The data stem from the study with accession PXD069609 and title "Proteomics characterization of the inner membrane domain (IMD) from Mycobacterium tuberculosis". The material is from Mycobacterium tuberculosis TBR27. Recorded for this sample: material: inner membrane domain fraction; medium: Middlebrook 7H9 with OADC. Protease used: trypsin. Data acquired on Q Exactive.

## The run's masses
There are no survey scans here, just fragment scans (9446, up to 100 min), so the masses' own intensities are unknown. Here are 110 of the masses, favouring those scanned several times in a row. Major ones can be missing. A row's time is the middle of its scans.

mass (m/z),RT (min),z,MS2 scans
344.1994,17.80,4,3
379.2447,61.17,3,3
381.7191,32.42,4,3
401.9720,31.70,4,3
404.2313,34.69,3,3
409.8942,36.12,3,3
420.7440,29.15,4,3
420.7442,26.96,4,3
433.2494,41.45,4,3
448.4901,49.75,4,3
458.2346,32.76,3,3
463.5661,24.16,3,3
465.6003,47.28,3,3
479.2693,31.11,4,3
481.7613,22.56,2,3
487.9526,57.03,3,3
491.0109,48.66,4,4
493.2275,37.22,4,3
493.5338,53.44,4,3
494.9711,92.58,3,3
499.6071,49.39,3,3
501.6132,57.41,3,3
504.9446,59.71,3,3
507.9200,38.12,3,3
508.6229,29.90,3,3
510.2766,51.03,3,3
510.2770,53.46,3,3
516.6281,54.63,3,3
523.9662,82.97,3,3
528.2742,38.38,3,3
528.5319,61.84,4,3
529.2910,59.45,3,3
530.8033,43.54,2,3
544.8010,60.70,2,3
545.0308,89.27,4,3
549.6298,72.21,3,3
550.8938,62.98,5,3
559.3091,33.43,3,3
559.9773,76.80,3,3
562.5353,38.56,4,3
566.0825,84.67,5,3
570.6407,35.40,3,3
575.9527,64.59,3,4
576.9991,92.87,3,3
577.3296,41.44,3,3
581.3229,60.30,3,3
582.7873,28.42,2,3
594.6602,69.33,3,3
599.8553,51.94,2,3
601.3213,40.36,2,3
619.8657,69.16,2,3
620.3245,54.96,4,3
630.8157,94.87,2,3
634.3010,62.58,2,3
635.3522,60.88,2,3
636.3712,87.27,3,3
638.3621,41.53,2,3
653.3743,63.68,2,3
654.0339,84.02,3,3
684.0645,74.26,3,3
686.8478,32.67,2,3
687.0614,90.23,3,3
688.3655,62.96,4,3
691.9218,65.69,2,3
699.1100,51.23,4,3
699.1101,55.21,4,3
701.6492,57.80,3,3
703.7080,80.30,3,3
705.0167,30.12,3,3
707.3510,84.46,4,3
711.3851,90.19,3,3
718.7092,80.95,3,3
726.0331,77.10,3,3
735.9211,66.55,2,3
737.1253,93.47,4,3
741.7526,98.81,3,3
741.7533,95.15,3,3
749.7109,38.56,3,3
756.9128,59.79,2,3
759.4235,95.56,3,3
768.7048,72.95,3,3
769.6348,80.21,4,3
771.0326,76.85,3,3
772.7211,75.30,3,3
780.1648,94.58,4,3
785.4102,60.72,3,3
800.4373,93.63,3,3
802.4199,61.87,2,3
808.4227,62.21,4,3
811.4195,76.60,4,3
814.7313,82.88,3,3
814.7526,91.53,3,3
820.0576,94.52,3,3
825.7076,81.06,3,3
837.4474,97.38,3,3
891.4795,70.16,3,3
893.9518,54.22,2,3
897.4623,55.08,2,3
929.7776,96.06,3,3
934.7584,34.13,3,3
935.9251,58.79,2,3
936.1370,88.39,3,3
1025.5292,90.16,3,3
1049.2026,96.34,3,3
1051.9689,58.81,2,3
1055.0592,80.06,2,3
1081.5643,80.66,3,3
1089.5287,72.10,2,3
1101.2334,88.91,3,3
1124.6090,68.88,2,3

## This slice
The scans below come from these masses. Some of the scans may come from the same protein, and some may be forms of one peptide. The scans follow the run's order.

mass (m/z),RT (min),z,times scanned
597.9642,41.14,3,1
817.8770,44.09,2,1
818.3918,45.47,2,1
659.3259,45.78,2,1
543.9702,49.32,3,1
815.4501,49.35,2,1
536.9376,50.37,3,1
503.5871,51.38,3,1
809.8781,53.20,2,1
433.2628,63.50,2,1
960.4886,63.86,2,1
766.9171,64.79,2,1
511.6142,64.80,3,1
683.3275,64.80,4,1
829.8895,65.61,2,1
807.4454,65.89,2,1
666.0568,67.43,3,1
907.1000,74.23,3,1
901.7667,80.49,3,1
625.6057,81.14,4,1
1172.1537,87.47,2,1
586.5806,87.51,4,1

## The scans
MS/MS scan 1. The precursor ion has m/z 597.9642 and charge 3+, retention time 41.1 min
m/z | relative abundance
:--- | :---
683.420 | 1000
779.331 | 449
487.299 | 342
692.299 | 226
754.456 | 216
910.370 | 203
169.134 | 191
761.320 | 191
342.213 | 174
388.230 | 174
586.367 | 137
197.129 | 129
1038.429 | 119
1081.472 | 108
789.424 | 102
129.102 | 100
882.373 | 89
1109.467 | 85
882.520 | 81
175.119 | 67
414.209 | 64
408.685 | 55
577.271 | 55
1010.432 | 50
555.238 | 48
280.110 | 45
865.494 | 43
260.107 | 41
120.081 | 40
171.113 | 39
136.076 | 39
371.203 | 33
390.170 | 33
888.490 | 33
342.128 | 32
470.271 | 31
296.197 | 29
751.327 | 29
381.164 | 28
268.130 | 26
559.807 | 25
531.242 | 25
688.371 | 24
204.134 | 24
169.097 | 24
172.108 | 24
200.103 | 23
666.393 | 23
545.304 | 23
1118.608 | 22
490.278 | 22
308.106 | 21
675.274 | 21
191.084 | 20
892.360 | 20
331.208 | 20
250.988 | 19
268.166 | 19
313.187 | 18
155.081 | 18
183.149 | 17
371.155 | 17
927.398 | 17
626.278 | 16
Fragment ions: 175.12: y1, 331.21: y3, 388.23: y4, 487.30: y5, 586.37: y6, 683.42: y7, 342.21: y7++, 754.46: y8, 882.52: y9, 414.21: b3, 577.27: b4, 692.30: b5, 779.33: b6, 390.17: b6++, 910.37: b7, 1038.43: b8, 1109.47: b9, 555.24: b9++, 371.20: y4-NH3, 470.27: y5-NH3, 666.39: y7-NH3, 865.49: y9-NH3, 675.27: b5-NH3, 761.32: b6-H2O, 381.16: b6-H2O++, 892.36: b7-H2O, 751.33: a6, 882.37: a7, 1010.43: a8, 1081.47: a9, 169.10: internal AP, 169.13: internal PV-CO, 172.11: internal QA-CO, 197.13: internal PV, 200.10: internal QA, 260.11: internal MQ, 268.17: internal APV, 296.20: internal PVV, 313.19: internal VVGG, 136.08: Imm-Y
First choice: RQEYDSMQAPVVGGVR, 0.99
Source protein: Translation initiation factor IF-2 (infB, P9WKK1)

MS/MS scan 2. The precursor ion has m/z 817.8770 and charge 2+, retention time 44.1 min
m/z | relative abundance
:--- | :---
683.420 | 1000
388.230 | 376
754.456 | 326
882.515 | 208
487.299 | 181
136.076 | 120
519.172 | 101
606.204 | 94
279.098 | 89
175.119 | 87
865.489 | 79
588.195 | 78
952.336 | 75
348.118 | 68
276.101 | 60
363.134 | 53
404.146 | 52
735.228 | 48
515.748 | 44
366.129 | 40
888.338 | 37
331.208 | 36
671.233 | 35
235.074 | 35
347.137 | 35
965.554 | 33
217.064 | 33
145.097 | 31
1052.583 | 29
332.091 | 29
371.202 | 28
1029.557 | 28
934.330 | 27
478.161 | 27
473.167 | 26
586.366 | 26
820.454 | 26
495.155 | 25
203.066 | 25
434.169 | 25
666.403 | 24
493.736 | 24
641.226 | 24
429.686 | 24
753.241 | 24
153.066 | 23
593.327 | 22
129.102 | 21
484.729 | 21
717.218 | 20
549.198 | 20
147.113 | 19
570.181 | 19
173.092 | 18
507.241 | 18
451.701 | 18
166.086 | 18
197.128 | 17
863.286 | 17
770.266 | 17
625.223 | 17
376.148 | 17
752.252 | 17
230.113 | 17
Relative to scan 1, this peptide measures about 157.13 Da lighter. The peaks in common include that scan's y1, y3, y4, y5, y6, y7, y8 and y9. Moved by the same mass: scan 1's b7 to 753.24 (b6 here), b9 to 952.34 (b8 here).
Fragment ions: 175.12: y1, 331.21: y3, 388.23: y4, 487.30: y5, 586.37: y6, 683.42: y7, 754.46: y8, 882.52: y9, 1029.56: y10, 404.15: b3, 519.17: b4, 606.20: b5, 753.24: b6, 952.34: b8, 371.20: y4-NH3, 865.49: y9-NH3, 965.55: y10-CH4SO, 1052.58: y11-CH4SO, 588.20: b5-H2O, 735.23: b6-H2O, 863.29: b7-H2O, 888.34: b8-CH4SO, 934.33: b8-H2O, 376.15: a3, 197.13: internal PV, 203.07: internal DS, 217.06: internal SM[+15.9949]-H2O, 235.07: internal SM[+15.9949], 276.10: internal M[+15.9949]Q, 279.10: internal YD, 347.14: internal M[+15.9949]QA, 348.12: internal YDS-H2O, 363.13: internal SM[+15.9949]Q, 366.13: internal YDS, 434.17: internal SM[+15.9949]QA, 478.16: internal DSM[+15.9949]Q, 136.08: Imm-Y
First choice: [-17.0265]-QEYDSM[+15.9949]QAPVVGGVR, 0.99
Source protein: Translation initiation factor IF-2 (infB, P9WKK1)

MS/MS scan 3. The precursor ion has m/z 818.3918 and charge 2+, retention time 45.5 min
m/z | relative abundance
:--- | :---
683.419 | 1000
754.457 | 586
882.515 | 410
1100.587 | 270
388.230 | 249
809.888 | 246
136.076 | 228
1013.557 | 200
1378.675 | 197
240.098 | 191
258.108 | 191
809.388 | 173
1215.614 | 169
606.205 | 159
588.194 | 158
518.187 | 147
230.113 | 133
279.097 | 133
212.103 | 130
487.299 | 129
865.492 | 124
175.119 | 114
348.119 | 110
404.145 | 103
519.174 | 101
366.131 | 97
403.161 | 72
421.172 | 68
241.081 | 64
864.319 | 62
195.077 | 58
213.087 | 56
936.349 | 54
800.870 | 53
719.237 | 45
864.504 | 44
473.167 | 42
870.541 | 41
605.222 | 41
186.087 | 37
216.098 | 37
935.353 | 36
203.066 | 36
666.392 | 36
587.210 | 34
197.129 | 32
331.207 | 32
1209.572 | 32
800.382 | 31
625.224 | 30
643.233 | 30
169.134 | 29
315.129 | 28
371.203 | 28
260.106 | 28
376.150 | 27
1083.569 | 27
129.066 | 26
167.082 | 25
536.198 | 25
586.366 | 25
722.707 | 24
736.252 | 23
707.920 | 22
Relative to scan 1, the neutral mass is about 156.10 Da lighter. Shared peaks include that scan's y1, y3, y4, y5, y6, y7, y8 and y9. Moved by the same mass: scan 1's b3 to 258.11 (b2 here), b4 to 421.17 (b3 here), b5 to 536.20 (b4 here).
Fragment ions: 175.12: y1, 331.21: y3, 388.23: y4, 487.30: y5, 586.37: y6, 683.42: y7, 754.46: y8, 882.52: y9, 1013.56: y10, 1100.59: y11, 1215.61: y12, 1378.68: y13, 258.11: b2, 421.17: b3, 536.20: b4, 371.20: y4-NH3, 666.39: y7-NH3, 865.49: y9-NH3, 1083.57: y11-NH3, 240.10: b2-H2O, 241.08: b2-NH3, 403.16: b3-H2O, 404.15: b3-NH3, 518.19: b4-H2O, 519.17: b4-NH3, 605.22: b5-H2O, 606.21: b5-NH3, 864.32: b7-H2O, 935.35: b8-H2O, 936.35: b8-NH3, 230.11: a2, 809.39: precursor-H2O++, 169.13: internal PV-CO, 197.13: internal PV, 203.07: internal DS, 260.11: internal MQ, 279.10: internal YD, 348.12: internal YDS-H2O, 366.13: internal YDS, 136.08: Imm-Y, 809.89: precursor-H2O++ M+1
First choice: QEYDSMQAPVVGGVR, 0.99
Source protein: Translation initiation factor IF-2 (infB, P9WKK1)

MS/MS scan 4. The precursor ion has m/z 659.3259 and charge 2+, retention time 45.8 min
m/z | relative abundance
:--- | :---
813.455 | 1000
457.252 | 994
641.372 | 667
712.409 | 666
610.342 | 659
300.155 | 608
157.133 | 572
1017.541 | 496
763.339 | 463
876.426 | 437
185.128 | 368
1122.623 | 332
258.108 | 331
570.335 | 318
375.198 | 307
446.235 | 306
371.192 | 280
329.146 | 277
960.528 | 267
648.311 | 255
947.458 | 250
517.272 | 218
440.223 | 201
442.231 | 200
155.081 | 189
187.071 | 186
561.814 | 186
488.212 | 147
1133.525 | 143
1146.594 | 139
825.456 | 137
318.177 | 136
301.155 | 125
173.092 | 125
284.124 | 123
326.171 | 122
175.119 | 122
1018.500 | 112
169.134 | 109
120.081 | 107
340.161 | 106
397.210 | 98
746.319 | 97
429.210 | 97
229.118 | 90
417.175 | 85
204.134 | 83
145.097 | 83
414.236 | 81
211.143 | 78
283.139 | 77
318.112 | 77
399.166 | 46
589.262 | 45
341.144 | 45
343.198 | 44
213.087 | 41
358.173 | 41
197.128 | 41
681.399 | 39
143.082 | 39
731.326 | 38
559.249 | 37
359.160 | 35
Fragment ions: 204.13: y2, 318.18: y3, 375.20: y4, 446.24: y5, 517.27: y6, 648.31: y7, 763.34: y8, 876.43: y9, 947.46: y10, 1018.50: y11, 1133.53: y12, 185.13: b2, 300.16: b3, 371.19: b4, 442.23: b5, 358.17: y4-NH3, 429.21: y5-NH3, 746.32: y8-NH3, 157.13: a2, 343.20: a4, 414.24: a5, 258.11: internal DAA, 318.11: internal DMA, 301.16: b3 M+1
First choice: ALDAAIDMAAGNGK, 0.99
Source protein: Translation initiation factor IF-2 (infB, P9WKK1)

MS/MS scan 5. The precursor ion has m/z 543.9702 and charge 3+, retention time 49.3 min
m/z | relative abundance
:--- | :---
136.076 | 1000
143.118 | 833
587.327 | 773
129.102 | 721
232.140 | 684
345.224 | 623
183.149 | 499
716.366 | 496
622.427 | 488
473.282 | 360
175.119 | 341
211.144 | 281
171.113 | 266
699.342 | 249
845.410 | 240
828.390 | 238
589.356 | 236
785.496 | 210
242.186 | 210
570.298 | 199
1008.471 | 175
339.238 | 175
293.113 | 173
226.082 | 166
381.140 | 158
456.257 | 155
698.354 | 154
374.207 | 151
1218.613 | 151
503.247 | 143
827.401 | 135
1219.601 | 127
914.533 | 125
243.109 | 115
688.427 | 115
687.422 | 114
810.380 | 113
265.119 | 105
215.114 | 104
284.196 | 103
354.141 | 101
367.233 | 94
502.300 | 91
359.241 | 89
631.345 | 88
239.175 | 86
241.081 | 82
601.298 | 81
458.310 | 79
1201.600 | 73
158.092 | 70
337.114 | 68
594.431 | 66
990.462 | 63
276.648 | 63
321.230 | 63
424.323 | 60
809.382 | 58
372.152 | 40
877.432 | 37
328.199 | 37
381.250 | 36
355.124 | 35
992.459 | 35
Fragment ions: 175.12: y1, 232.14: y2, 345.22: y3, 473.28: y4, 587.33: y5, 716.37: y6, 845.41: y7, 1008.47: y8, 1218.61: y10, 171.11: b2, 284.20: b3, 622.43: b6, 785.50: b7, 914.53: b8, 158.09: y1-NH3, 215.11: y2-NH3, 328.20: y3-NH3, 456.26: y4-NH3, 570.30: y5-NH3, 698.35: y6-H2O, 699.34: y6-NH3, 827.40: y7-H2O, 828.39: y7-NH3, 990.46: y8-H2O, 601.30: y10-NH3++, 143.12: a2, 594.43: a6, 183.15: internal PI-CO, 211.14: internal PI, 242.19: internal LK, 243.11: internal NQ, 265.12: internal YE-CO, 293.11: internal YE, 339.24: internal LKP, 354.14: internal ENQ-H2O, 372.15: internal ENQ, 374.21: internal PIY, 502.30: internal KPIY, 503.25: internal PIYE, 136.08: Imm-Y, 1219.60: y10 M+1
First choice: GLLKPIYEENQLGR, 0.99
Source protein: Translation initiation factor IF-2 (infB, P9WKK1)

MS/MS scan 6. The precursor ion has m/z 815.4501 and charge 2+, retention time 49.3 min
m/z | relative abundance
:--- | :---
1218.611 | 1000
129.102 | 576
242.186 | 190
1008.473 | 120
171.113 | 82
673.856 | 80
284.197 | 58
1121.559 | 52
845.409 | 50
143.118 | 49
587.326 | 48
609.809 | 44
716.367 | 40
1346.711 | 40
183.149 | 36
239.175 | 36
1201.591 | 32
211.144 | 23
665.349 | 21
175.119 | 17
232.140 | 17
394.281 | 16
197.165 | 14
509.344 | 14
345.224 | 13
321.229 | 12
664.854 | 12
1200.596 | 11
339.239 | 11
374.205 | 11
The same neutral mass as scan 5, at another charge and at about the same time. Shared peaks include that scan's y1, y2, y3, y5, y6, y7, y8 and y10.
Fragment ions: 175.12: y1, 232.14: y2, 345.22: y3, 587.33: y5, 716.37: y6, 845.41: y7, 1008.47: y8, 1121.56: y9, 1218.61: y10, 609.81: y10++, 1346.71: y11, 673.86: y11++, 171.11: b2, 284.20: b3, 509.34: b5, 1200.60: y10-H2O, 1201.59: y10-NH3, 664.85: y11-H2O++, 665.35: y11-NH3++, 394.28: b4-H2O, 143.12: a2, 183.15: internal PI-CO, 211.14: internal PI, 242.19: internal LK, 339.24: internal LKP, 374.21: internal PIY
First choice: GLLKPIYEENQLGR, 0.99
Source protein: Translation initiation factor IF-2 (infB, P9WKK1)

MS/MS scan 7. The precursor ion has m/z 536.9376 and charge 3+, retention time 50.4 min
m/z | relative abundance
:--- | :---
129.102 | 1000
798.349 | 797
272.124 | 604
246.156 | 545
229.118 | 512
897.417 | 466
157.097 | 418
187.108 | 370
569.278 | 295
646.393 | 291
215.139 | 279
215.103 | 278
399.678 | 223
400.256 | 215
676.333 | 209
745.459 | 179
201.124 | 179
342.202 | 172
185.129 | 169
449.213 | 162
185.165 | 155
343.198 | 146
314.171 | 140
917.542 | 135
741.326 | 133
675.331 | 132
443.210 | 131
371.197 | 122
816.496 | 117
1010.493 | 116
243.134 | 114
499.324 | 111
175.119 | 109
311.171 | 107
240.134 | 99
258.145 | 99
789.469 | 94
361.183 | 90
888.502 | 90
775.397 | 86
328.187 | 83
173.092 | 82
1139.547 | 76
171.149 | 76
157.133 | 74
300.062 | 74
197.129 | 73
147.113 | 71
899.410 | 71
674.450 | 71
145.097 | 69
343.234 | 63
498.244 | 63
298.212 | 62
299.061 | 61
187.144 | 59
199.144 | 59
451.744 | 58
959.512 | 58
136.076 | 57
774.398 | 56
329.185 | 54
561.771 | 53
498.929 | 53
Fragment ions: 175.12: y1, 246.16: y2, 361.18: y3, 498.24: y4, 569.28: y5, 741.33: y7, 798.35: y8, 399.68: y8++, 897.42: y9, 449.21: y9++, 1010.49: y10, 1139.55: y11, 157.10: b2, 272.12: b3, 371.20: b4, 129.10: a2, 343.20: a4, 171.15: internal VV-CO, 187.11: internal VD-CO, 199.14: internal VV, 201.12: internal VE-CO, 215.10: internal VD, 215.14: internal EI-CO, 229.12: internal VE, 243.13: internal EI, 314.17: internal VDV, 328.19: internal VVE, 342.20: internal VEI, 443.21: internal DVVE
First choice: GVDVVEIVGGDAHDAR, 0.99
Source protein: Diacylglycerol kinase (dagK, P9WP29)

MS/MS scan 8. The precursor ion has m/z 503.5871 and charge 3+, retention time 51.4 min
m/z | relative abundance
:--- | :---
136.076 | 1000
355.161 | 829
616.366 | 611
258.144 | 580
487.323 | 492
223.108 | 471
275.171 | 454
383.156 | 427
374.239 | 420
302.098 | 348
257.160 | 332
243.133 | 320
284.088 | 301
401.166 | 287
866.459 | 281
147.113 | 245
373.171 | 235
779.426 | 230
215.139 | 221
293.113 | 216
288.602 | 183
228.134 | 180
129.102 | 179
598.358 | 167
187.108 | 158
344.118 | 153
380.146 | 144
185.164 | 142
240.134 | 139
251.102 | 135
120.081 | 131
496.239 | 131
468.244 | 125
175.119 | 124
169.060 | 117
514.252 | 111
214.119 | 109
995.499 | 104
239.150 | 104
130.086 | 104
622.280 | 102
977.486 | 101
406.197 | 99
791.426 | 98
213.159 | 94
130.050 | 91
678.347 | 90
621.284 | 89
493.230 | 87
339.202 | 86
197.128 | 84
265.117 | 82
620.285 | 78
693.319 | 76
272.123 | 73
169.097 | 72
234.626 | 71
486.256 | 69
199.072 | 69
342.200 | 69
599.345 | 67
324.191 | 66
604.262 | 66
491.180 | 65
Fragment ions: 147.11: y1, 275.17: y2, 374.24: y3, 487.32: y4, 616.37: y5, 779.43: y6, 866.46: y7, 995.50: y8, 302.10: b3, 401.17: b4, 514.25: b5, 129.10: y1-H2O, 130.09: y1-NH3, 257.16: y2-H2O, 258.14: y2-NH3, 598.36: y5-H2O, 599.35: y5-NH3, 977.49: y8-H2O, 169.06: b2-H2O, 284.09: b3-H2O, 383.16: b4-H2O, 496.24: b5-H2O, 373.17: a4, 486.26: a5, 185.16: internal VI-CO, 213.16: internal VI, 215.14: internal IE-CO, 223.11: internal SY-CO, 228.13: internal VQ, 243.13: internal IE, 251.10: internal SY, 265.12: internal YE-CO, 272.12: internal GDV, 293.11: internal YE, 324.19: internal VIE-H2O, 342.20: internal VIE, 380.15: internal ESY, 406.20: internal YEL, 493.23: internal IESY, 136.08: Imm-Y
First choice: EGDVIESYELVQK, 0.99
Source protein: Translation initiation factor IF-2 (infB, P9WKK1)

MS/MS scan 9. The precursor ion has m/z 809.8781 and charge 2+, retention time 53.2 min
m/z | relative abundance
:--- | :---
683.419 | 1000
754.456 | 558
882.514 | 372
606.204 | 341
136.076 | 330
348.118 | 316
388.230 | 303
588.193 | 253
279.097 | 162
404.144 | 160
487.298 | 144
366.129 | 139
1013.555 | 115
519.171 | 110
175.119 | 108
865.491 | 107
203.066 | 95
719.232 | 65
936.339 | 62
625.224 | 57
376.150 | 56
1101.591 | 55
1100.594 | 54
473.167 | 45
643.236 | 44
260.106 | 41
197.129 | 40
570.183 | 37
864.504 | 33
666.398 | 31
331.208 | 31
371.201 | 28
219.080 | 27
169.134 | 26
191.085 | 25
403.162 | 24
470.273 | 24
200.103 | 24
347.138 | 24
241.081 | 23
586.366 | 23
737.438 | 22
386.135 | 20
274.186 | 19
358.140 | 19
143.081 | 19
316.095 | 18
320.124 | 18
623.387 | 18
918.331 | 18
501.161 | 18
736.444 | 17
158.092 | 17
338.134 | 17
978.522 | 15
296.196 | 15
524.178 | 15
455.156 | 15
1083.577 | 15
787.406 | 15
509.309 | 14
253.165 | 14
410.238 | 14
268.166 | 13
Relative to scan 2, the neutral mass is about 16.00 Da lighter. The peaks in common include that scan's y1, y3, y4, y5, y6, y7, y8 and y9. Shifted by that mass: scan 2's b8 to 936.34, y10 to 1013.56.
Fragment ions: 175.12: y1, 274.19: y2, 331.21: y3, 388.23: y4, 487.30: y5, 586.37: y6, 683.42: y7, 754.46: y8, 882.51: y9, 1013.56: y10, 1100.59: y11, 241.08: b2, 404.14: b3, 519.17: b4, 606.20: b5, 936.34: b8, 158.09: y1-NH3, 371.20: y4-NH3, 470.27: y5-NH3, 666.40: y7-NH3, 865.49: y9-NH3, 386.14: b3-H2O, 501.16: b4-H2O, 588.19: b5-H2O, 719.23: b6-H2O, 918.33: b8-H2O, 376.15: a3, 169.13: internal PV-CO, 191.09: internal SM-CO, 197.13: internal PV, 200.10: internal QA, 203.07: internal DS, 219.08: internal SM, 260.11: internal MQ, 268.17: internal APV, 279.10: internal YD, 296.20: internal PVV, 347.14: internal SMQ, 348.12: internal YDS-H2O, 366.13: internal YDS, 410.24: internal PVVGG, 509.31: internal PVVGGV, 136.08: Imm-Y, 1101.59: y11 M+1
First choice: [-17.0265]-QEYDSMQAPVVGGVR, 0.99
Source protein: Translation initiation factor IF-2 (infB, P9WKK1)

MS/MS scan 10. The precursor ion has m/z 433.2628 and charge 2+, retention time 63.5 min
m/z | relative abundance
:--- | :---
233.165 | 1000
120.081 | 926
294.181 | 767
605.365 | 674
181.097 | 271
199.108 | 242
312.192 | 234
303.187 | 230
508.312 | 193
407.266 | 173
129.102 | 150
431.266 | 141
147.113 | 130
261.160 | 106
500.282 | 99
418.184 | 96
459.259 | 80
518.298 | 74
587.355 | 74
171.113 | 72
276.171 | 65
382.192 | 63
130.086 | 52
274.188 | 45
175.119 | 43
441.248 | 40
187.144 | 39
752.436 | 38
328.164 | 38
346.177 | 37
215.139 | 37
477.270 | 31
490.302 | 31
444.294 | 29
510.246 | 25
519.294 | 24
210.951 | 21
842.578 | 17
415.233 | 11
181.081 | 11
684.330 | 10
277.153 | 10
Fragment ions: 147.11: y1, 294.18: y2, 407.27: y3, 508.31: y4, 605.37: y5, 303.19: y5++, 752.44: y6, 261.16: b2, 459.26: b4, 129.10: y1-H2O, 130.09: y1-NH3, 276.17: y2-H2O, 277.15: y2-NH3, 490.30: y4-H2O, 587.36: y5-H2O, 441.25: b4-H2O, 233.17: a2, 431.27: a4, 171.11: internal PT-CO, 181.10: internal PT-H2O, 187.14: internal TI-CO, 199.11: internal PT, 215.14: internal TI, 312.19: internal PTI, 328.16: internal FPT-H2O, 346.18: internal FPT, 120.08: Imm-F
First choice: LFPTIFK, 0.99
Source protein: Diacylglycerol kinase (dagK, P9WP29)

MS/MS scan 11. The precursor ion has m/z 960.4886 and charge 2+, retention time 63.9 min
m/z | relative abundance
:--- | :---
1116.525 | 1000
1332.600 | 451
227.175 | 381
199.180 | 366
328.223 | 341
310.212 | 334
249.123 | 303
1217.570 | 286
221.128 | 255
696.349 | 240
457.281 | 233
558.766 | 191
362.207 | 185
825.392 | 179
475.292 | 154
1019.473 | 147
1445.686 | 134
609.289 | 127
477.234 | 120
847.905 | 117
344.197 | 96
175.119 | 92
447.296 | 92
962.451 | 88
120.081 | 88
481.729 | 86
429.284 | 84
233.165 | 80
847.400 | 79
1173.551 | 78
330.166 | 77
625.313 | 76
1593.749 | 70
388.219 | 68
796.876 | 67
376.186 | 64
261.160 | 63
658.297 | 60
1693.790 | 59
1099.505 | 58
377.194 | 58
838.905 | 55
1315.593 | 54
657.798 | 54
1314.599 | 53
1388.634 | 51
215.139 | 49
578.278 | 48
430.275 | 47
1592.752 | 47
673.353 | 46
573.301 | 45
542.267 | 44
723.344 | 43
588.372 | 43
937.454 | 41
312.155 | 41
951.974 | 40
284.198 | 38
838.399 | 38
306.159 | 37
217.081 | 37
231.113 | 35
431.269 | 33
Fragment ions: 175.12: y1, 306.16: y2, 377.19: y3, 625.31: y5, 696.35: y6, 825.39: y7, 962.45: y8, 481.73: y8++, 1019.47: y9, 1116.53: y10, 558.77: y10++, 1217.57: y11, 609.29: y11++, 1332.60: y12, 1445.69: y13, 723.34: y13++, 1592.75: y14, 796.88: y14++, 1693.79: y15, 847.40: y15++, 227.18: b2, 328.22: b3, 475.29: b4, 588.37: b5, 1099.51: y10-NH3, 1314.60: y12-H2O, 657.80: y12-H2O++, 838.40: y15-H2O++, 310.21: b3-H2O, 457.28: b4-H2O, 199.18: a2, 447.30: a4, 951.97: precursor-NH3++, 215.14: internal IT, 217.08: internal DT, 221.13: internal TF-CO, 231.11: internal TF-H2O, 233.17: internal FI-CO, 249.12: internal TF, 261.16: internal FI, 312.16: internal IDT-H2O, 330.17: internal IDT, 344.20: internal ITF-H2O, 362.21: internal ITF, 376.19: internal FID, 477.23: internal TFID, 120.08: Imm-F, 658.30: y12-H2O++ M+1, 838.91: y15-H2O++ M+1, 847.91: y15++ M+1, 1315.59: y12-H2O M+1, 1593.75: y14 M+1
First choice: LITFIDTPGHEAFTAMR, 0.99
Source protein: Translation initiation factor IF-2 (infB, P9WKK1)

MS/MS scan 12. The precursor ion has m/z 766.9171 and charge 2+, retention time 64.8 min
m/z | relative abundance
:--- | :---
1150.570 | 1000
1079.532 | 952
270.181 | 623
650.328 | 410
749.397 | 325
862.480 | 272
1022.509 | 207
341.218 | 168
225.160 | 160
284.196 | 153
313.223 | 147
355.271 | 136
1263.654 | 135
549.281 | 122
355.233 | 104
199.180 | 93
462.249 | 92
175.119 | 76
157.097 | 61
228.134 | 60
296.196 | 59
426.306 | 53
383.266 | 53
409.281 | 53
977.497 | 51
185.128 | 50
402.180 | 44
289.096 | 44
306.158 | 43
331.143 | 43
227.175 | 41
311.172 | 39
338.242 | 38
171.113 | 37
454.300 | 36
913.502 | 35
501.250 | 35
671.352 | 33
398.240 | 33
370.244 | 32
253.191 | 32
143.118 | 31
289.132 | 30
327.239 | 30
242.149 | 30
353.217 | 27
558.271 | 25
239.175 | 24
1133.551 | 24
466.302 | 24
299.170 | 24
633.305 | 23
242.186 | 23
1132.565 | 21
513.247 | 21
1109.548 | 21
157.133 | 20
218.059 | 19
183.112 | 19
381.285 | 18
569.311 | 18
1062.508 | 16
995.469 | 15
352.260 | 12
Fragment ions: 175.12: y1, 306.16: y2, 462.25: y4, 549.28: y5, 650.33: y6, 749.40: y7, 862.48: y8, 1022.51: y9, 1079.53: y10, 1150.57: y11, 1263.65: y12, 157.10: b2, 270.18: b3, 383.27: b4, 454.30: b5, 671.35: b7, 289.13: y2-NH3, 633.31: y6-NH3, 1062.51: y10-NH3, 1132.57: y11-H2O, 1133.55: y11-NH3, 242.19: a3, 355.27: a4, 426.31: a5, 143.12: internal GL-CO, 157.13: internal IA-CO, 171.11: internal GL, 185.13: internal IA, 199.18: internal LI-CO, 218.06: internal GC[+57.0215], 227.18: internal LI, 242.15: internal IAG, 284.20: internal GLI, 289.10: internal AGC[+57.0215], 331.14: internal GC[+57.0215]L, 355.23: internal GLIA, 402.18: internal IAGC[+57.0215]
First choice: VGLIAGC[+57.0215]LVTSGVMR, 0.99
Source protein: Translation initiation factor IF-2 (infB, P9WKK1)

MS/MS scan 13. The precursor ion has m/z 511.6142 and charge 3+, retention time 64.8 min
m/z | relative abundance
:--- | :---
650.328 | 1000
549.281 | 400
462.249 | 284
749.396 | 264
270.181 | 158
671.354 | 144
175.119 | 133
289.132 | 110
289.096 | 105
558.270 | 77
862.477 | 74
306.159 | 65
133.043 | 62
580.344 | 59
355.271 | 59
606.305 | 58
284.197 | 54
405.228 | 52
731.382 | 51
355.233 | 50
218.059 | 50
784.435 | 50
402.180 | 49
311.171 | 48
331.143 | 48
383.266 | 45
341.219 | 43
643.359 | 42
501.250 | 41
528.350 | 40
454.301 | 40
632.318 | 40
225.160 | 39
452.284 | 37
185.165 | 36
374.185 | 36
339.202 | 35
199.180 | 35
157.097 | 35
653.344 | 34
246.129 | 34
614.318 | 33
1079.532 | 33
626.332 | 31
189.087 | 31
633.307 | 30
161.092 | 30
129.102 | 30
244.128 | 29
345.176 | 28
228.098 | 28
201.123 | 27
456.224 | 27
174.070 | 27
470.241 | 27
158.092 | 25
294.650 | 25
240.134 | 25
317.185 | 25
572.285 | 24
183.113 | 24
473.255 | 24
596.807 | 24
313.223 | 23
Same neutral mass as scan 12, in a different charge state and at about the same time. Shared peaks include scan 12's y1, y2, y4, y5, y6, y7, y8 and y10.
Fragment ions: 175.12: y1, 306.16: y2, 405.23: y3, 462.25: y4, 549.28: y5, 650.33: y6, 749.40: y7, 862.48: y8, 1079.53: y10, 157.10: b2, 270.18: b3, 383.27: b4, 454.30: b5, 671.35: b7, 784.44: b8, 158.09: y1-NH3, 289.13: y2-NH3, 633.31: y6-NH3, 731.38: y7-H2O, 653.34: b7-H2O, 129.10: a2, 355.27: a4, 643.36: a7, 161.09: internal TS-CO, 183.11: internal VT-H2O, 189.09: internal TS, 201.12: internal VT, 218.06: internal GC[+57.0215], 244.13: internal SGV, 284.20: internal GLI, 289.10: internal AGC[+57.0215], 331.14: internal GC[+57.0215]L, 345.18: internal VTSG, 355.23: internal GLIA, 402.18: internal IAGC[+57.0215], 133.04: Imm-C(cam)
First choice: VGLIAGC[+57.0215]LVTSGVMR, 0.99
Source protein: Translation initiation factor IF-2 (infB, P9WKK1)

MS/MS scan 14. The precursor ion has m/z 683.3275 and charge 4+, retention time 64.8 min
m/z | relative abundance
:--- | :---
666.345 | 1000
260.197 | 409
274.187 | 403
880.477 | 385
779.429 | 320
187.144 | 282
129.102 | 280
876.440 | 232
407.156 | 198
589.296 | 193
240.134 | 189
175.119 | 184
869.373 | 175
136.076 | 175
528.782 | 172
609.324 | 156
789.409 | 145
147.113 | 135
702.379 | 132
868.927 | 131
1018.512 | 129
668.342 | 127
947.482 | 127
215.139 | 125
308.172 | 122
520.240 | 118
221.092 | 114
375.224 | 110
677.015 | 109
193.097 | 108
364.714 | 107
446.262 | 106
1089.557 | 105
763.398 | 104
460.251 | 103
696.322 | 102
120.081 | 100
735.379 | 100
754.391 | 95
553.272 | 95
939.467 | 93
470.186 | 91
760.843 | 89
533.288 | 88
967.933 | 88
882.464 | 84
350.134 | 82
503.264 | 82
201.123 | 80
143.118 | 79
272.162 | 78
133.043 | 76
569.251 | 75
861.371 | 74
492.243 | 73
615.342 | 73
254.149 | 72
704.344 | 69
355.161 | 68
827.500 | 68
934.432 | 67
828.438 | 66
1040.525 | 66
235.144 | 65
Fragment ions: 147.11: y1, 260.20: y2, 375.22: y3, 446.26: y4, 609.32: y5, 666.35: y6, 779.43: y7, 880.48: y8, 696.32: b12++, 760.84: b13++, 869.37: b15++, 129.10: y1-H2O, 240.13: b2-H2O, 355.16: b3-H2O, 470.19: b4-H2O, 569.25: b5-H2O, 967.93: b17-NH3++, 187.14: internal LT-CO, 193.10: internal GY-CO, 201.12: internal VT, 215.14: internal LT, 221.09: internal GY, 254.15: internal GLT-H2O, 272.16: internal GLT, 350.13: internal YAD, 407.16: internal GYAD, 120.08: Imm-F, 133.04: Imm-C(cam), 136.08: Imm-Y
First choice: EKDDVTEVRDGFEC[+57.0215]GLTLGYADIK, 0.90
Source protein: Translation initiation factor IF-2 (infB, P9WKK1)
Probably co-isolated: HIHVQLVNDLNGTTVAAASSIEADVR [z=4] - 175.12: y1, 274.19: y2, 460.25: y4, 589.30: y5, 615.34: b5, 702.38: y6, 789.41: y7, 827.50: b7, 876.44: y8, 947.48: y9, 1018.51: y10, 1089.56: y11

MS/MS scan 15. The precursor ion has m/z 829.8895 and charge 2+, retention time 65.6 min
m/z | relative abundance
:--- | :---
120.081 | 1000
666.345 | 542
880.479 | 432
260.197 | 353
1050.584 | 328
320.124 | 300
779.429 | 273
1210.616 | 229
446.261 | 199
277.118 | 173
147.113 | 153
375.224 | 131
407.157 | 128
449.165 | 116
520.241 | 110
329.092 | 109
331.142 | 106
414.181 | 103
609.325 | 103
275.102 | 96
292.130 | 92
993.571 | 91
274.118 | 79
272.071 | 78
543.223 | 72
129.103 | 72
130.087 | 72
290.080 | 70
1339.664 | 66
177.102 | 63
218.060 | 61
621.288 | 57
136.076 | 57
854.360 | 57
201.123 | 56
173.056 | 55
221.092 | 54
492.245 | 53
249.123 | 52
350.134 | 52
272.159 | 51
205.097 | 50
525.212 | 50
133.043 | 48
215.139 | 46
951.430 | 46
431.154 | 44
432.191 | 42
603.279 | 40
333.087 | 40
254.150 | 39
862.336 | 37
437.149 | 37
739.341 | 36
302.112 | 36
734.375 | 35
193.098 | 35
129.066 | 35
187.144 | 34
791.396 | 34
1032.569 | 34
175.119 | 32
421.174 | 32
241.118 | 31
Relative to scan 14, this peptide measures about 1071.52 Da lighter. Recurring here: scan 14's y1, y2, y3, y4, y5, y6, y7 and y8.
Fragment ions: 147.11: y1, 260.20: y2, 375.22: y3, 446.26: y4, 609.33: y5, 666.35: y6, 779.43: y7, 880.48: y8, 993.57: y9, 1050.58: y10, 1210.62: y11, 1339.66: y12, 173.06: b2, 320.12: b3, 449.17: b4, 129.10: y1-H2O, 130.09: y1-NH3, 1032.57: y10-H2O, 302.11: b3-H2O, 431.15: b4-H2O, 862.34: b8-H2O, 292.13: a3, 421.17: a4, 177.10: internal GF-CO, 187.14: internal LT-CO, 193.10: internal GY-CO, 205.10: internal GF, 215.14: internal LT, 218.06: internal C[+57.0215]G, 221.09: internal GY, 249.12: internal FE-CO, 254.15: internal GLT-H2O, 272.07: internal EC[+57.0215]-H2O, 272.16: internal GLT, 277.12: internal FE, 290.08: internal EC[+57.0215], 331.14: internal C[+57.0215]GL, 350.13: internal YAD, 407.16: internal GYAD, 432.19: internal C[+57.0215]GLT, 437.15: internal FEC[+57.0215], 120.08: Imm-F, 133.04: Imm-C(cam), 136.08: Imm-Y
First choice: DGFEC[+57.0215]GLTLGYADIK, 0.99
Source protein: Translation initiation factor IF-2 (infB, P9WKK1)

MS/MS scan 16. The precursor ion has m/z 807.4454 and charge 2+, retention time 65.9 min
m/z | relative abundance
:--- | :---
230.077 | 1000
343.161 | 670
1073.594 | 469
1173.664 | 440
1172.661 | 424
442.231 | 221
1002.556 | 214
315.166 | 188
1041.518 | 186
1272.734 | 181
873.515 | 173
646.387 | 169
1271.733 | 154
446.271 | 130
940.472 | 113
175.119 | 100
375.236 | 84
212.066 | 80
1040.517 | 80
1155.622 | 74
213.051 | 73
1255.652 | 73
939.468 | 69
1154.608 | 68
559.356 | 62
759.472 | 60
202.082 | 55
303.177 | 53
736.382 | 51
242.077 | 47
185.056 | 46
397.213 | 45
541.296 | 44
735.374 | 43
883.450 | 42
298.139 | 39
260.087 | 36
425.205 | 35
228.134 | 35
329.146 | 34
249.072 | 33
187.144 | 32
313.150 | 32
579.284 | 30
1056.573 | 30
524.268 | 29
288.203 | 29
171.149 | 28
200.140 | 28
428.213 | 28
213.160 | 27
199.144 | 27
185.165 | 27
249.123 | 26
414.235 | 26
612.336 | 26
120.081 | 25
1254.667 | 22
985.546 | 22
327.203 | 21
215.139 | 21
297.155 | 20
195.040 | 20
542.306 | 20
Fragment ions: 175.12: y1, 288.20: y2, 375.24: y3, 446.27: y4, 559.36: y5, 646.39: y6, 759.47: y7, 873.52: y8, 1002.56: y9, 1073.59: y10, 1172.66: y11, 1271.73: y12, 230.08: b2, 343.16: b3, 442.23: b4, 541.30: b5, 612.34: b6, 1056.57: y10-NH3, 212.07: b2-H2O, 213.05: b2-NH3, 425.21: b4-NH3, 524.27: b5-NH3, 202.08: a2, 315.17: a3, 414.24: a4, 171.15: internal VV-CO, 185.17: internal IV-CO, 199.14: internal VV, 200.14: internal NI-CO, 213.16: internal IV, 228.13: internal NI, 327.20: internal NIV, 428.21: internal AENL, 542.31: b5 M+1, 1173.66: y11 M+1, 1272.73: y12 M+1
First choice: DNIVVAENLSIASLR, 0.99
Source protein: Translation initiation factor IF-2 (infB, P9WKK1)
Probably co-isolated: GDSVTITGFGVFEQR [z=2] - 260.09: b3, 303.18: y2, 579.28: y4, 735.37: y6, 939.47: y8, 1040.52: y9

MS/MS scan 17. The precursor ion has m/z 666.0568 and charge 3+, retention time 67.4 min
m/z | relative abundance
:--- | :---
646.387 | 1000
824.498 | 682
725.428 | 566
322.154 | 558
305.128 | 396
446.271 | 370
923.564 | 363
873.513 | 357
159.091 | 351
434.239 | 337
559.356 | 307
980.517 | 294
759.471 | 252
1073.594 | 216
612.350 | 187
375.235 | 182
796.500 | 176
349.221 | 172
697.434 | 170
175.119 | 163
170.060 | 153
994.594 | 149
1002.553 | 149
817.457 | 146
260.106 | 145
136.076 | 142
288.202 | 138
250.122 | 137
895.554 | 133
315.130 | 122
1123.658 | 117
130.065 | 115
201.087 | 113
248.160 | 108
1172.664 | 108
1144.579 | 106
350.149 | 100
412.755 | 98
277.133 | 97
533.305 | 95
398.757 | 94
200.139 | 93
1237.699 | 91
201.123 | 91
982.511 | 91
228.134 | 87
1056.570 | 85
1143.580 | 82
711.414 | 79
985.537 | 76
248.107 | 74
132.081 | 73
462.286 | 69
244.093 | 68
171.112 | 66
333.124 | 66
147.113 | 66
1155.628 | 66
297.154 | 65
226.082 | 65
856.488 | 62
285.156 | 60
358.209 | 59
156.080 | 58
Against scan 16, the neutral mass is about 382.27 Da heavier. Shared peaks include that scan's y4, y5, y6, y7, y8, y9, y10 and y11. Moved by the same mass: that scan's b2 to 612.35 (b5 here), b3 to 725.43 (b6 here), b4 to 824.50 (b7 here), b5 to 923.56 (b8 here), b6 to 994.59 (b9 here).
Fragment ions: 175.12: y1, 288.20: y2, 375.24: y3, 446.27: y4, 559.36: y5, 646.39: y6, 759.47: y7, 873.51: y8, 1002.55: y9, 1073.59: y10, 1172.66: y11, 612.35: b5, 725.43: b6, 824.50: b7, 412.76: b7++, 923.56: b8, 462.29: b8++, 994.59: b9, 1123.66: b10, 1237.70: b11, 358.21: y3-NH3, 856.49: y8-NH3, 985.54: y9-NH3, 1056.57: y10-NH3, 1155.63: y11-NH3, 697.43: a6, 796.50: a7, 171.11: internal VA, 200.14: internal NI-CO, 201.09: internal AE, 201.12: internal LS, 226.08: internal EN-H2O, 228.13: internal NI, 244.09: internal EN, 315.13: internal AEN
First choice: LLRDNIVVAENLSIASLR, 0.99
Source protein: Translation initiation factor IF-2 (infB, P9WKK1)
Probably co-isolated: WYYGNLVWTK [z=2] - 147.11: y1, 248.16: y2, 350.15: b2, 434.24: y3, 533.31: y4, 817.46: y7, 980.52: y8, 1143.58: y9

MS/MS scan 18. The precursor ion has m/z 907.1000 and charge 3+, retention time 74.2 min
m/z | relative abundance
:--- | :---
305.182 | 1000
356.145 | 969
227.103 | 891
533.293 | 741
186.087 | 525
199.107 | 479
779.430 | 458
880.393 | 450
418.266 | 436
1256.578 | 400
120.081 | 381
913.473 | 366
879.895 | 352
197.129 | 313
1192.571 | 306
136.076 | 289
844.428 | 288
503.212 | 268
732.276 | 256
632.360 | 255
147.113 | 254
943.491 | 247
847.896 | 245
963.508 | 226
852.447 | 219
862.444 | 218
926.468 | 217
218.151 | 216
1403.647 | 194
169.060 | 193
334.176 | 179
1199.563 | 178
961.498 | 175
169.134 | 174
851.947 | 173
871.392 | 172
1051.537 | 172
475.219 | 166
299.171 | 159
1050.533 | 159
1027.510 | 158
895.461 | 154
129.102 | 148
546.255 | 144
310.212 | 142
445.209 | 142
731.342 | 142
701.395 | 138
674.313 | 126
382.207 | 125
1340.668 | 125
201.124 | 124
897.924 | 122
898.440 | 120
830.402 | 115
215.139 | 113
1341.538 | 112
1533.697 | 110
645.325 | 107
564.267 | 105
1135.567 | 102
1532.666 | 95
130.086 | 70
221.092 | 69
Fragment ions: 147.11: y1, 218.15: y2, 305.18: y3, 418.27: y4, 533.29: y5, 632.36: y6, 779.43: y7, 926.47: y8, 1027.51: y9, 1199.56: y11, 1256.58: y12, 1403.65: y13, 879.90: y16++, 186.09: b2, 299.17: b3, 961.50: b9, 129.10: y1-H2O, 130.09: y1-NH3, 201.12: y2-NH3, 963.51: y9-CH4SO, 1135.57: y11-CH4SO, 1192.57: y12-CH4SO, 847.90: y16-CH4SO++, 871.39: y16-NH3++, 169.06: b2-NH3, 382.21: b4-H2O, 674.31: b6-H2O, 731.34: b7-H2O, 844.43: b8-H2O, 943.49: b9-H2O, 169.13: internal VP-CO, 197.13: internal VP, 199.11: internal PE-CO, 215.14: internal LT, 221.09: internal YG, 227.10: internal PE, 310.21: internal LVP, 334.18: internal YGL, 356.15: internal PEE, 503.21: internal PEEF, 120.08: Imm-F, 136.08: Imm-Y, 880.39: y16++ M+1
First choice: GQLTEYGLVPEEFGGDTM[+15.9949]FVDISAK, 0.99
Source protein: Translation initiation factor IF-2 (infB, P9WKK1)

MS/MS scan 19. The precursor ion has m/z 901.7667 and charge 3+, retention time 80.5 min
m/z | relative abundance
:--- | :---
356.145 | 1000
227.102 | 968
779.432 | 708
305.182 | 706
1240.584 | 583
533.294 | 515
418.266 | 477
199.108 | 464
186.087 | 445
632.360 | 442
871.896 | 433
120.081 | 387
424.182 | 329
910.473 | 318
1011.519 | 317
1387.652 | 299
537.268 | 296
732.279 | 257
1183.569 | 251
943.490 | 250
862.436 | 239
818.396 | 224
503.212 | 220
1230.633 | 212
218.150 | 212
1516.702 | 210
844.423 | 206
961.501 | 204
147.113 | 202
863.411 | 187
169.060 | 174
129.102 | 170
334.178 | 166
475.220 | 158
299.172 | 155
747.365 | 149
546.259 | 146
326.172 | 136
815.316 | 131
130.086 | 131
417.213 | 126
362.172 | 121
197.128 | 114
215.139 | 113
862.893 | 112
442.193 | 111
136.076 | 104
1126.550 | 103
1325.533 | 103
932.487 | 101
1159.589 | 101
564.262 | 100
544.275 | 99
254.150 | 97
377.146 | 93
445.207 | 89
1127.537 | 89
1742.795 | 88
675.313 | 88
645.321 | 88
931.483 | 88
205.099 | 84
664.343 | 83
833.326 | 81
Against scan 18, the neutral mass is about 16.00 Da lighter. The peaks in common include scan 18's b9, y1, y2, y3, y4, y5, y6 and y7. Moved by the same mass: that scan's y8 to 910.47, y9 to 1011.52, y11 to 1183.57, y12 to 1240.58, y13 to 1387.65.
Fragment ions: 147.11: y1, 218.15: y2, 305.18: y3, 418.27: y4, 533.29: y5, 632.36: y6, 779.43: y7, 910.47: y8, 1011.52: y9, 1126.55: y10, 1183.57: y11, 1240.58: y12, 1387.65: y13, 1516.70: y14, 1742.80: y16, 871.90: y16++, 186.09: b2, 299.17: b3, 862.44: b8, 961.50: b9, 129.10: y1-H2O, 130.09: y1-NH3, 862.89: y16-H2O++, 169.06: b2-NH3, 844.42: b8-H2O, 943.49: b9-H2O, 197.13: internal VP, 199.11: internal PE-CO, 205.10: internal FG, 215.14: internal LT, 227.10: internal PE, 326.17: internal VPE, 334.18: internal YGL, 356.15: internal PEE, 362.17: internal FVD, 377.15: internal FGGD, 503.21: internal PEEF, 120.08: Imm-F, 136.08: Imm-Y, 1127.54: y10 M+1
First choice: GQLTEYGLVPEEFGGDTMFVDISAK, 0.99
Source protein: Translation initiation factor IF-2 (infB, P9WKK1)

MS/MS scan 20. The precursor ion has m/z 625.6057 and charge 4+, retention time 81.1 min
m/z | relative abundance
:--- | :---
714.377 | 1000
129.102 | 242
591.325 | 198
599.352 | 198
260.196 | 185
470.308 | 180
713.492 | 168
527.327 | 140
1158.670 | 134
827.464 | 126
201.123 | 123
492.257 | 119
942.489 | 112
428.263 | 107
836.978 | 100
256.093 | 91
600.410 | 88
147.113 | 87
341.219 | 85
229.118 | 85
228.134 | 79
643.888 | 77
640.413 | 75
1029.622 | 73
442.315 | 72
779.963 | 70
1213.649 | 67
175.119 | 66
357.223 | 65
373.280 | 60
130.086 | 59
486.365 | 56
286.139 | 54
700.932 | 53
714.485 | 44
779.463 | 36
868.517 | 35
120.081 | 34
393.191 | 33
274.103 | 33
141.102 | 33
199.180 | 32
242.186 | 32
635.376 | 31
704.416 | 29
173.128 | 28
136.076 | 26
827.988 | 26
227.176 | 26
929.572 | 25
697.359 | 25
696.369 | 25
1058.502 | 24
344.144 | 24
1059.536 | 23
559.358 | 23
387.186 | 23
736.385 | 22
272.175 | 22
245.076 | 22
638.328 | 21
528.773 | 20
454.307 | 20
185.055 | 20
Fragment ions: 147.11: y1, 260.20: y2, 373.28: y3, 486.37: y4, 600.41: y5, 713.49: y6, 1029.62: y9, 1158.67: y10, 643.89: y11++, 779.46: y14++, 836.98: y15++, 357.22: b3, 470.31: b4, 599.35: b5, 714.38: b6, 827.46: b7, 942.49: b8, 1213.65: b11, 129.10: y1-H2O, 130.09: y1-NH3, 242.19: y2-H2O, 635.38: y11-NH3++, 696.37: b6-H2O, 442.32: a4, 173.13: internal IS-CO, 199.18: internal LI-CO, 201.12: internal IS, 227.18: internal LI, 228.13: internal LN, 229.12: internal DL, 245.08: internal ED, 256.09: internal DSA-H2O, 274.10: internal DSA, 341.22: internal LNL, 344.14: internal DLD, 387.19: internal LDSA, 454.31: internal LNLI, 714.49: y6 M+1
First choice: RISLEDLDSALKETSQLNLILK, 0.99
Source protein: Translation initiation factor IF-2 (infB, P9WKK1)

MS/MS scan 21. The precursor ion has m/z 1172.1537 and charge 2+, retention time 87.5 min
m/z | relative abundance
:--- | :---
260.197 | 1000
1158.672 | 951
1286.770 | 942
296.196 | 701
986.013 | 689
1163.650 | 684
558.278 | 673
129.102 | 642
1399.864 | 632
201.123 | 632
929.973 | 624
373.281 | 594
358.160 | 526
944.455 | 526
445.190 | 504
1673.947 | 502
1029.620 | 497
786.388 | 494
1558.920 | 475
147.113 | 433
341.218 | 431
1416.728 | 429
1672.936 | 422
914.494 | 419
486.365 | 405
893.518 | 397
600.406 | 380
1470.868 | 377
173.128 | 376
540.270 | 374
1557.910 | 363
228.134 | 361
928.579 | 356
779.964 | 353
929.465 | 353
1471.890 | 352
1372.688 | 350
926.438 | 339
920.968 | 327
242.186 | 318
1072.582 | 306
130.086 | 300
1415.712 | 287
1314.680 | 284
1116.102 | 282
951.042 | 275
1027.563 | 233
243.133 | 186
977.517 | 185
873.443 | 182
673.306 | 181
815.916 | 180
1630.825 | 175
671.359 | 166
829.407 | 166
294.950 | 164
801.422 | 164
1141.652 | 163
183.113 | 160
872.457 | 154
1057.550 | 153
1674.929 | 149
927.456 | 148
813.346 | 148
Relative to scan 20, this peptide measures about 156.10 Da lighter. The peaks in common include scan 20's y1, y2, y3, y4, y5, y9 and y10. Moved by the same mass: scan 20's b3 to 201.12 (b2 here), b6 to 558.28 (b5 here), b7 to 671.36 (b6 here), b8 to 786.39 (b7 here), b11 to 1057.55 (b10 here).
Fragment ions: 147.11: y1, 260.20: y2, 373.28: y3, 486.37: y4, 600.41: y5, 928.58: y8, 1029.62: y9, 1158.67: y10, 1286.77: y11, 1399.86: y12, 1470.87: y13, 1557.91: y14, 1672.94: y15, 893.52: y16++, 951.04: y17++, 201.12: b2, 558.28: b5, 671.36: b6, 786.39: b7, 944.46: b9, 1057.55: b10, 1314.68: b12, 1415.71: b13, 1630.83: b15, 815.92: b15++, 872.46: b16++, 929.47: b17++, 986.01: b18++, 129.10: y1-H2O, 130.09: y1-NH3, 242.19: y2-H2O, 1141.65: y10-NH3, 183.11: b2-H2O, 296.20: b3-H2O, 540.27: b5-H2O, 926.44: b9-H2O, 920.97: b17-NH3++, 977.52: b18-NH3++, 173.13: a2, 1163.65: precursor-NH3++, 228.13: internal LN, 243.13: internal LE, 341.22: internal LNL, 358.16: internal LED, 445.19: internal SLED, 927.46: b9-H2O M+1, 929.97: b17++ M+1, 1416.73: b13 M+1, 1471.89: y13 M+1, 1558.92: y14 M+1, 1673.95: y15 M+1, 1674.93: y15 M+2
First choice: ISLEDLDSALKETSQLNLILK, 0.99
Source protein: Translation initiation factor IF-2 (infB, P9WKK1)

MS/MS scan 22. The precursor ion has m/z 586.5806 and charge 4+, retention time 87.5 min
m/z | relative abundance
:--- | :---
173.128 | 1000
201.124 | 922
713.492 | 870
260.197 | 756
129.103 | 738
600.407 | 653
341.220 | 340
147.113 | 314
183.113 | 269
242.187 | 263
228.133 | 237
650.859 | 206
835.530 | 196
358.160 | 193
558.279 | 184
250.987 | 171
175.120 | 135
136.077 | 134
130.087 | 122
Same neutral mass as scan 21, at another charge and at about the same time. Recurring here: scan 21's b2, b5, y1, y2 and y5.
Fragment ions: 147.11: y1, 260.20: y2, 600.41: y5, 713.49: y6, 201.12: b2, 558.28: b5, 129.10: y1-H2O, 130.09: y1-NH3, 242.19: y2-H2O, 183.11: b2-H2O, 173.13: a2, 228.13: internal LN, 341.22: internal LNL, 358.16: internal LED
First choice: ISLEDLDSALKETSQLNLILK, 0.90
Source protein: Translation initiation factor IF-2 (infB, P9WKK1)

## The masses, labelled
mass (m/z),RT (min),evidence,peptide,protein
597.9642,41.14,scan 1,RQEYDSMQAPVVGGVR,infB
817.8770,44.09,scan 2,[-17.0265]-QEYDSM[+15.9949]QAPVVGGVR,infB
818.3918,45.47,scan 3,QEYDSMQAPVVGGVR,infB
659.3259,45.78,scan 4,ALDAAIDMAAGNGK,infB
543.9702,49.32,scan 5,GLLKPIYEENQLGR,infB
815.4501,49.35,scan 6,GLLKPIYEENQLGR,infB
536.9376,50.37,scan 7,GVDVVEIVGGDAHDAR,dagK
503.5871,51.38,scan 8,EGDVIESYELVQK,infB
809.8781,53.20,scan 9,[-17.0265]-QEYDSMQAPVVGGVR,infB
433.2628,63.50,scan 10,LFPTIFK,dagK
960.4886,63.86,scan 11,LITFIDTPGHEAFTAMR,infB
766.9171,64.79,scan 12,VGLIAGC[+57.0215]LVTSGVMR,infB
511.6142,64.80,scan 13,VGLIAGC[+57.0215]LVTSGVMR,infB
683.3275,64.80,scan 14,EKDDVTEVRDGFEC[+57.0215]GLTLGYADIK,infB
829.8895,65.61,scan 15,DGFEC[+57.0215]GLTLGYADIK,infB
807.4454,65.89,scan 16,DNIVVAENLSIASLR,infB
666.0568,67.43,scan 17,LLRDNIVVAENLSIASLR,infB
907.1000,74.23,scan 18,GQLTEYGLVPEEFGGDTM[+15.9949]FVDISAK,infB
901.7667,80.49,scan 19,GQLTEYGLVPEEFGGDTMFVDISAK,infB
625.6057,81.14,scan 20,RISLEDLDSALKETSQLNLILK,infB
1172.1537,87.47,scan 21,ISLEDLDSALKETSQLNLILK,infB
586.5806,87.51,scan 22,ISLEDLDSALKETSQLNLILK,infB

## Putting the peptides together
- Scans 1, 2, 3, 4, 5, 6, 8, 9, 11, 12, 13, 14, 15, 16, 17, 18, 19, 20, 21 and 22: 14 peptides of Translation initiation factor IF-2 (infB, P9WKK1). These scans cover residues 78-91, 285-300, 450-466, 523-547, 684-705, 796-809, 821-835, 842-859 and 861-897 of its 900 residues.
- Scans 7 and 10: 2 peptides of Diacylglycerol kinase (dagK, P9WP29). These scans cover residues 42-57 and 248-254 of its 309 residues.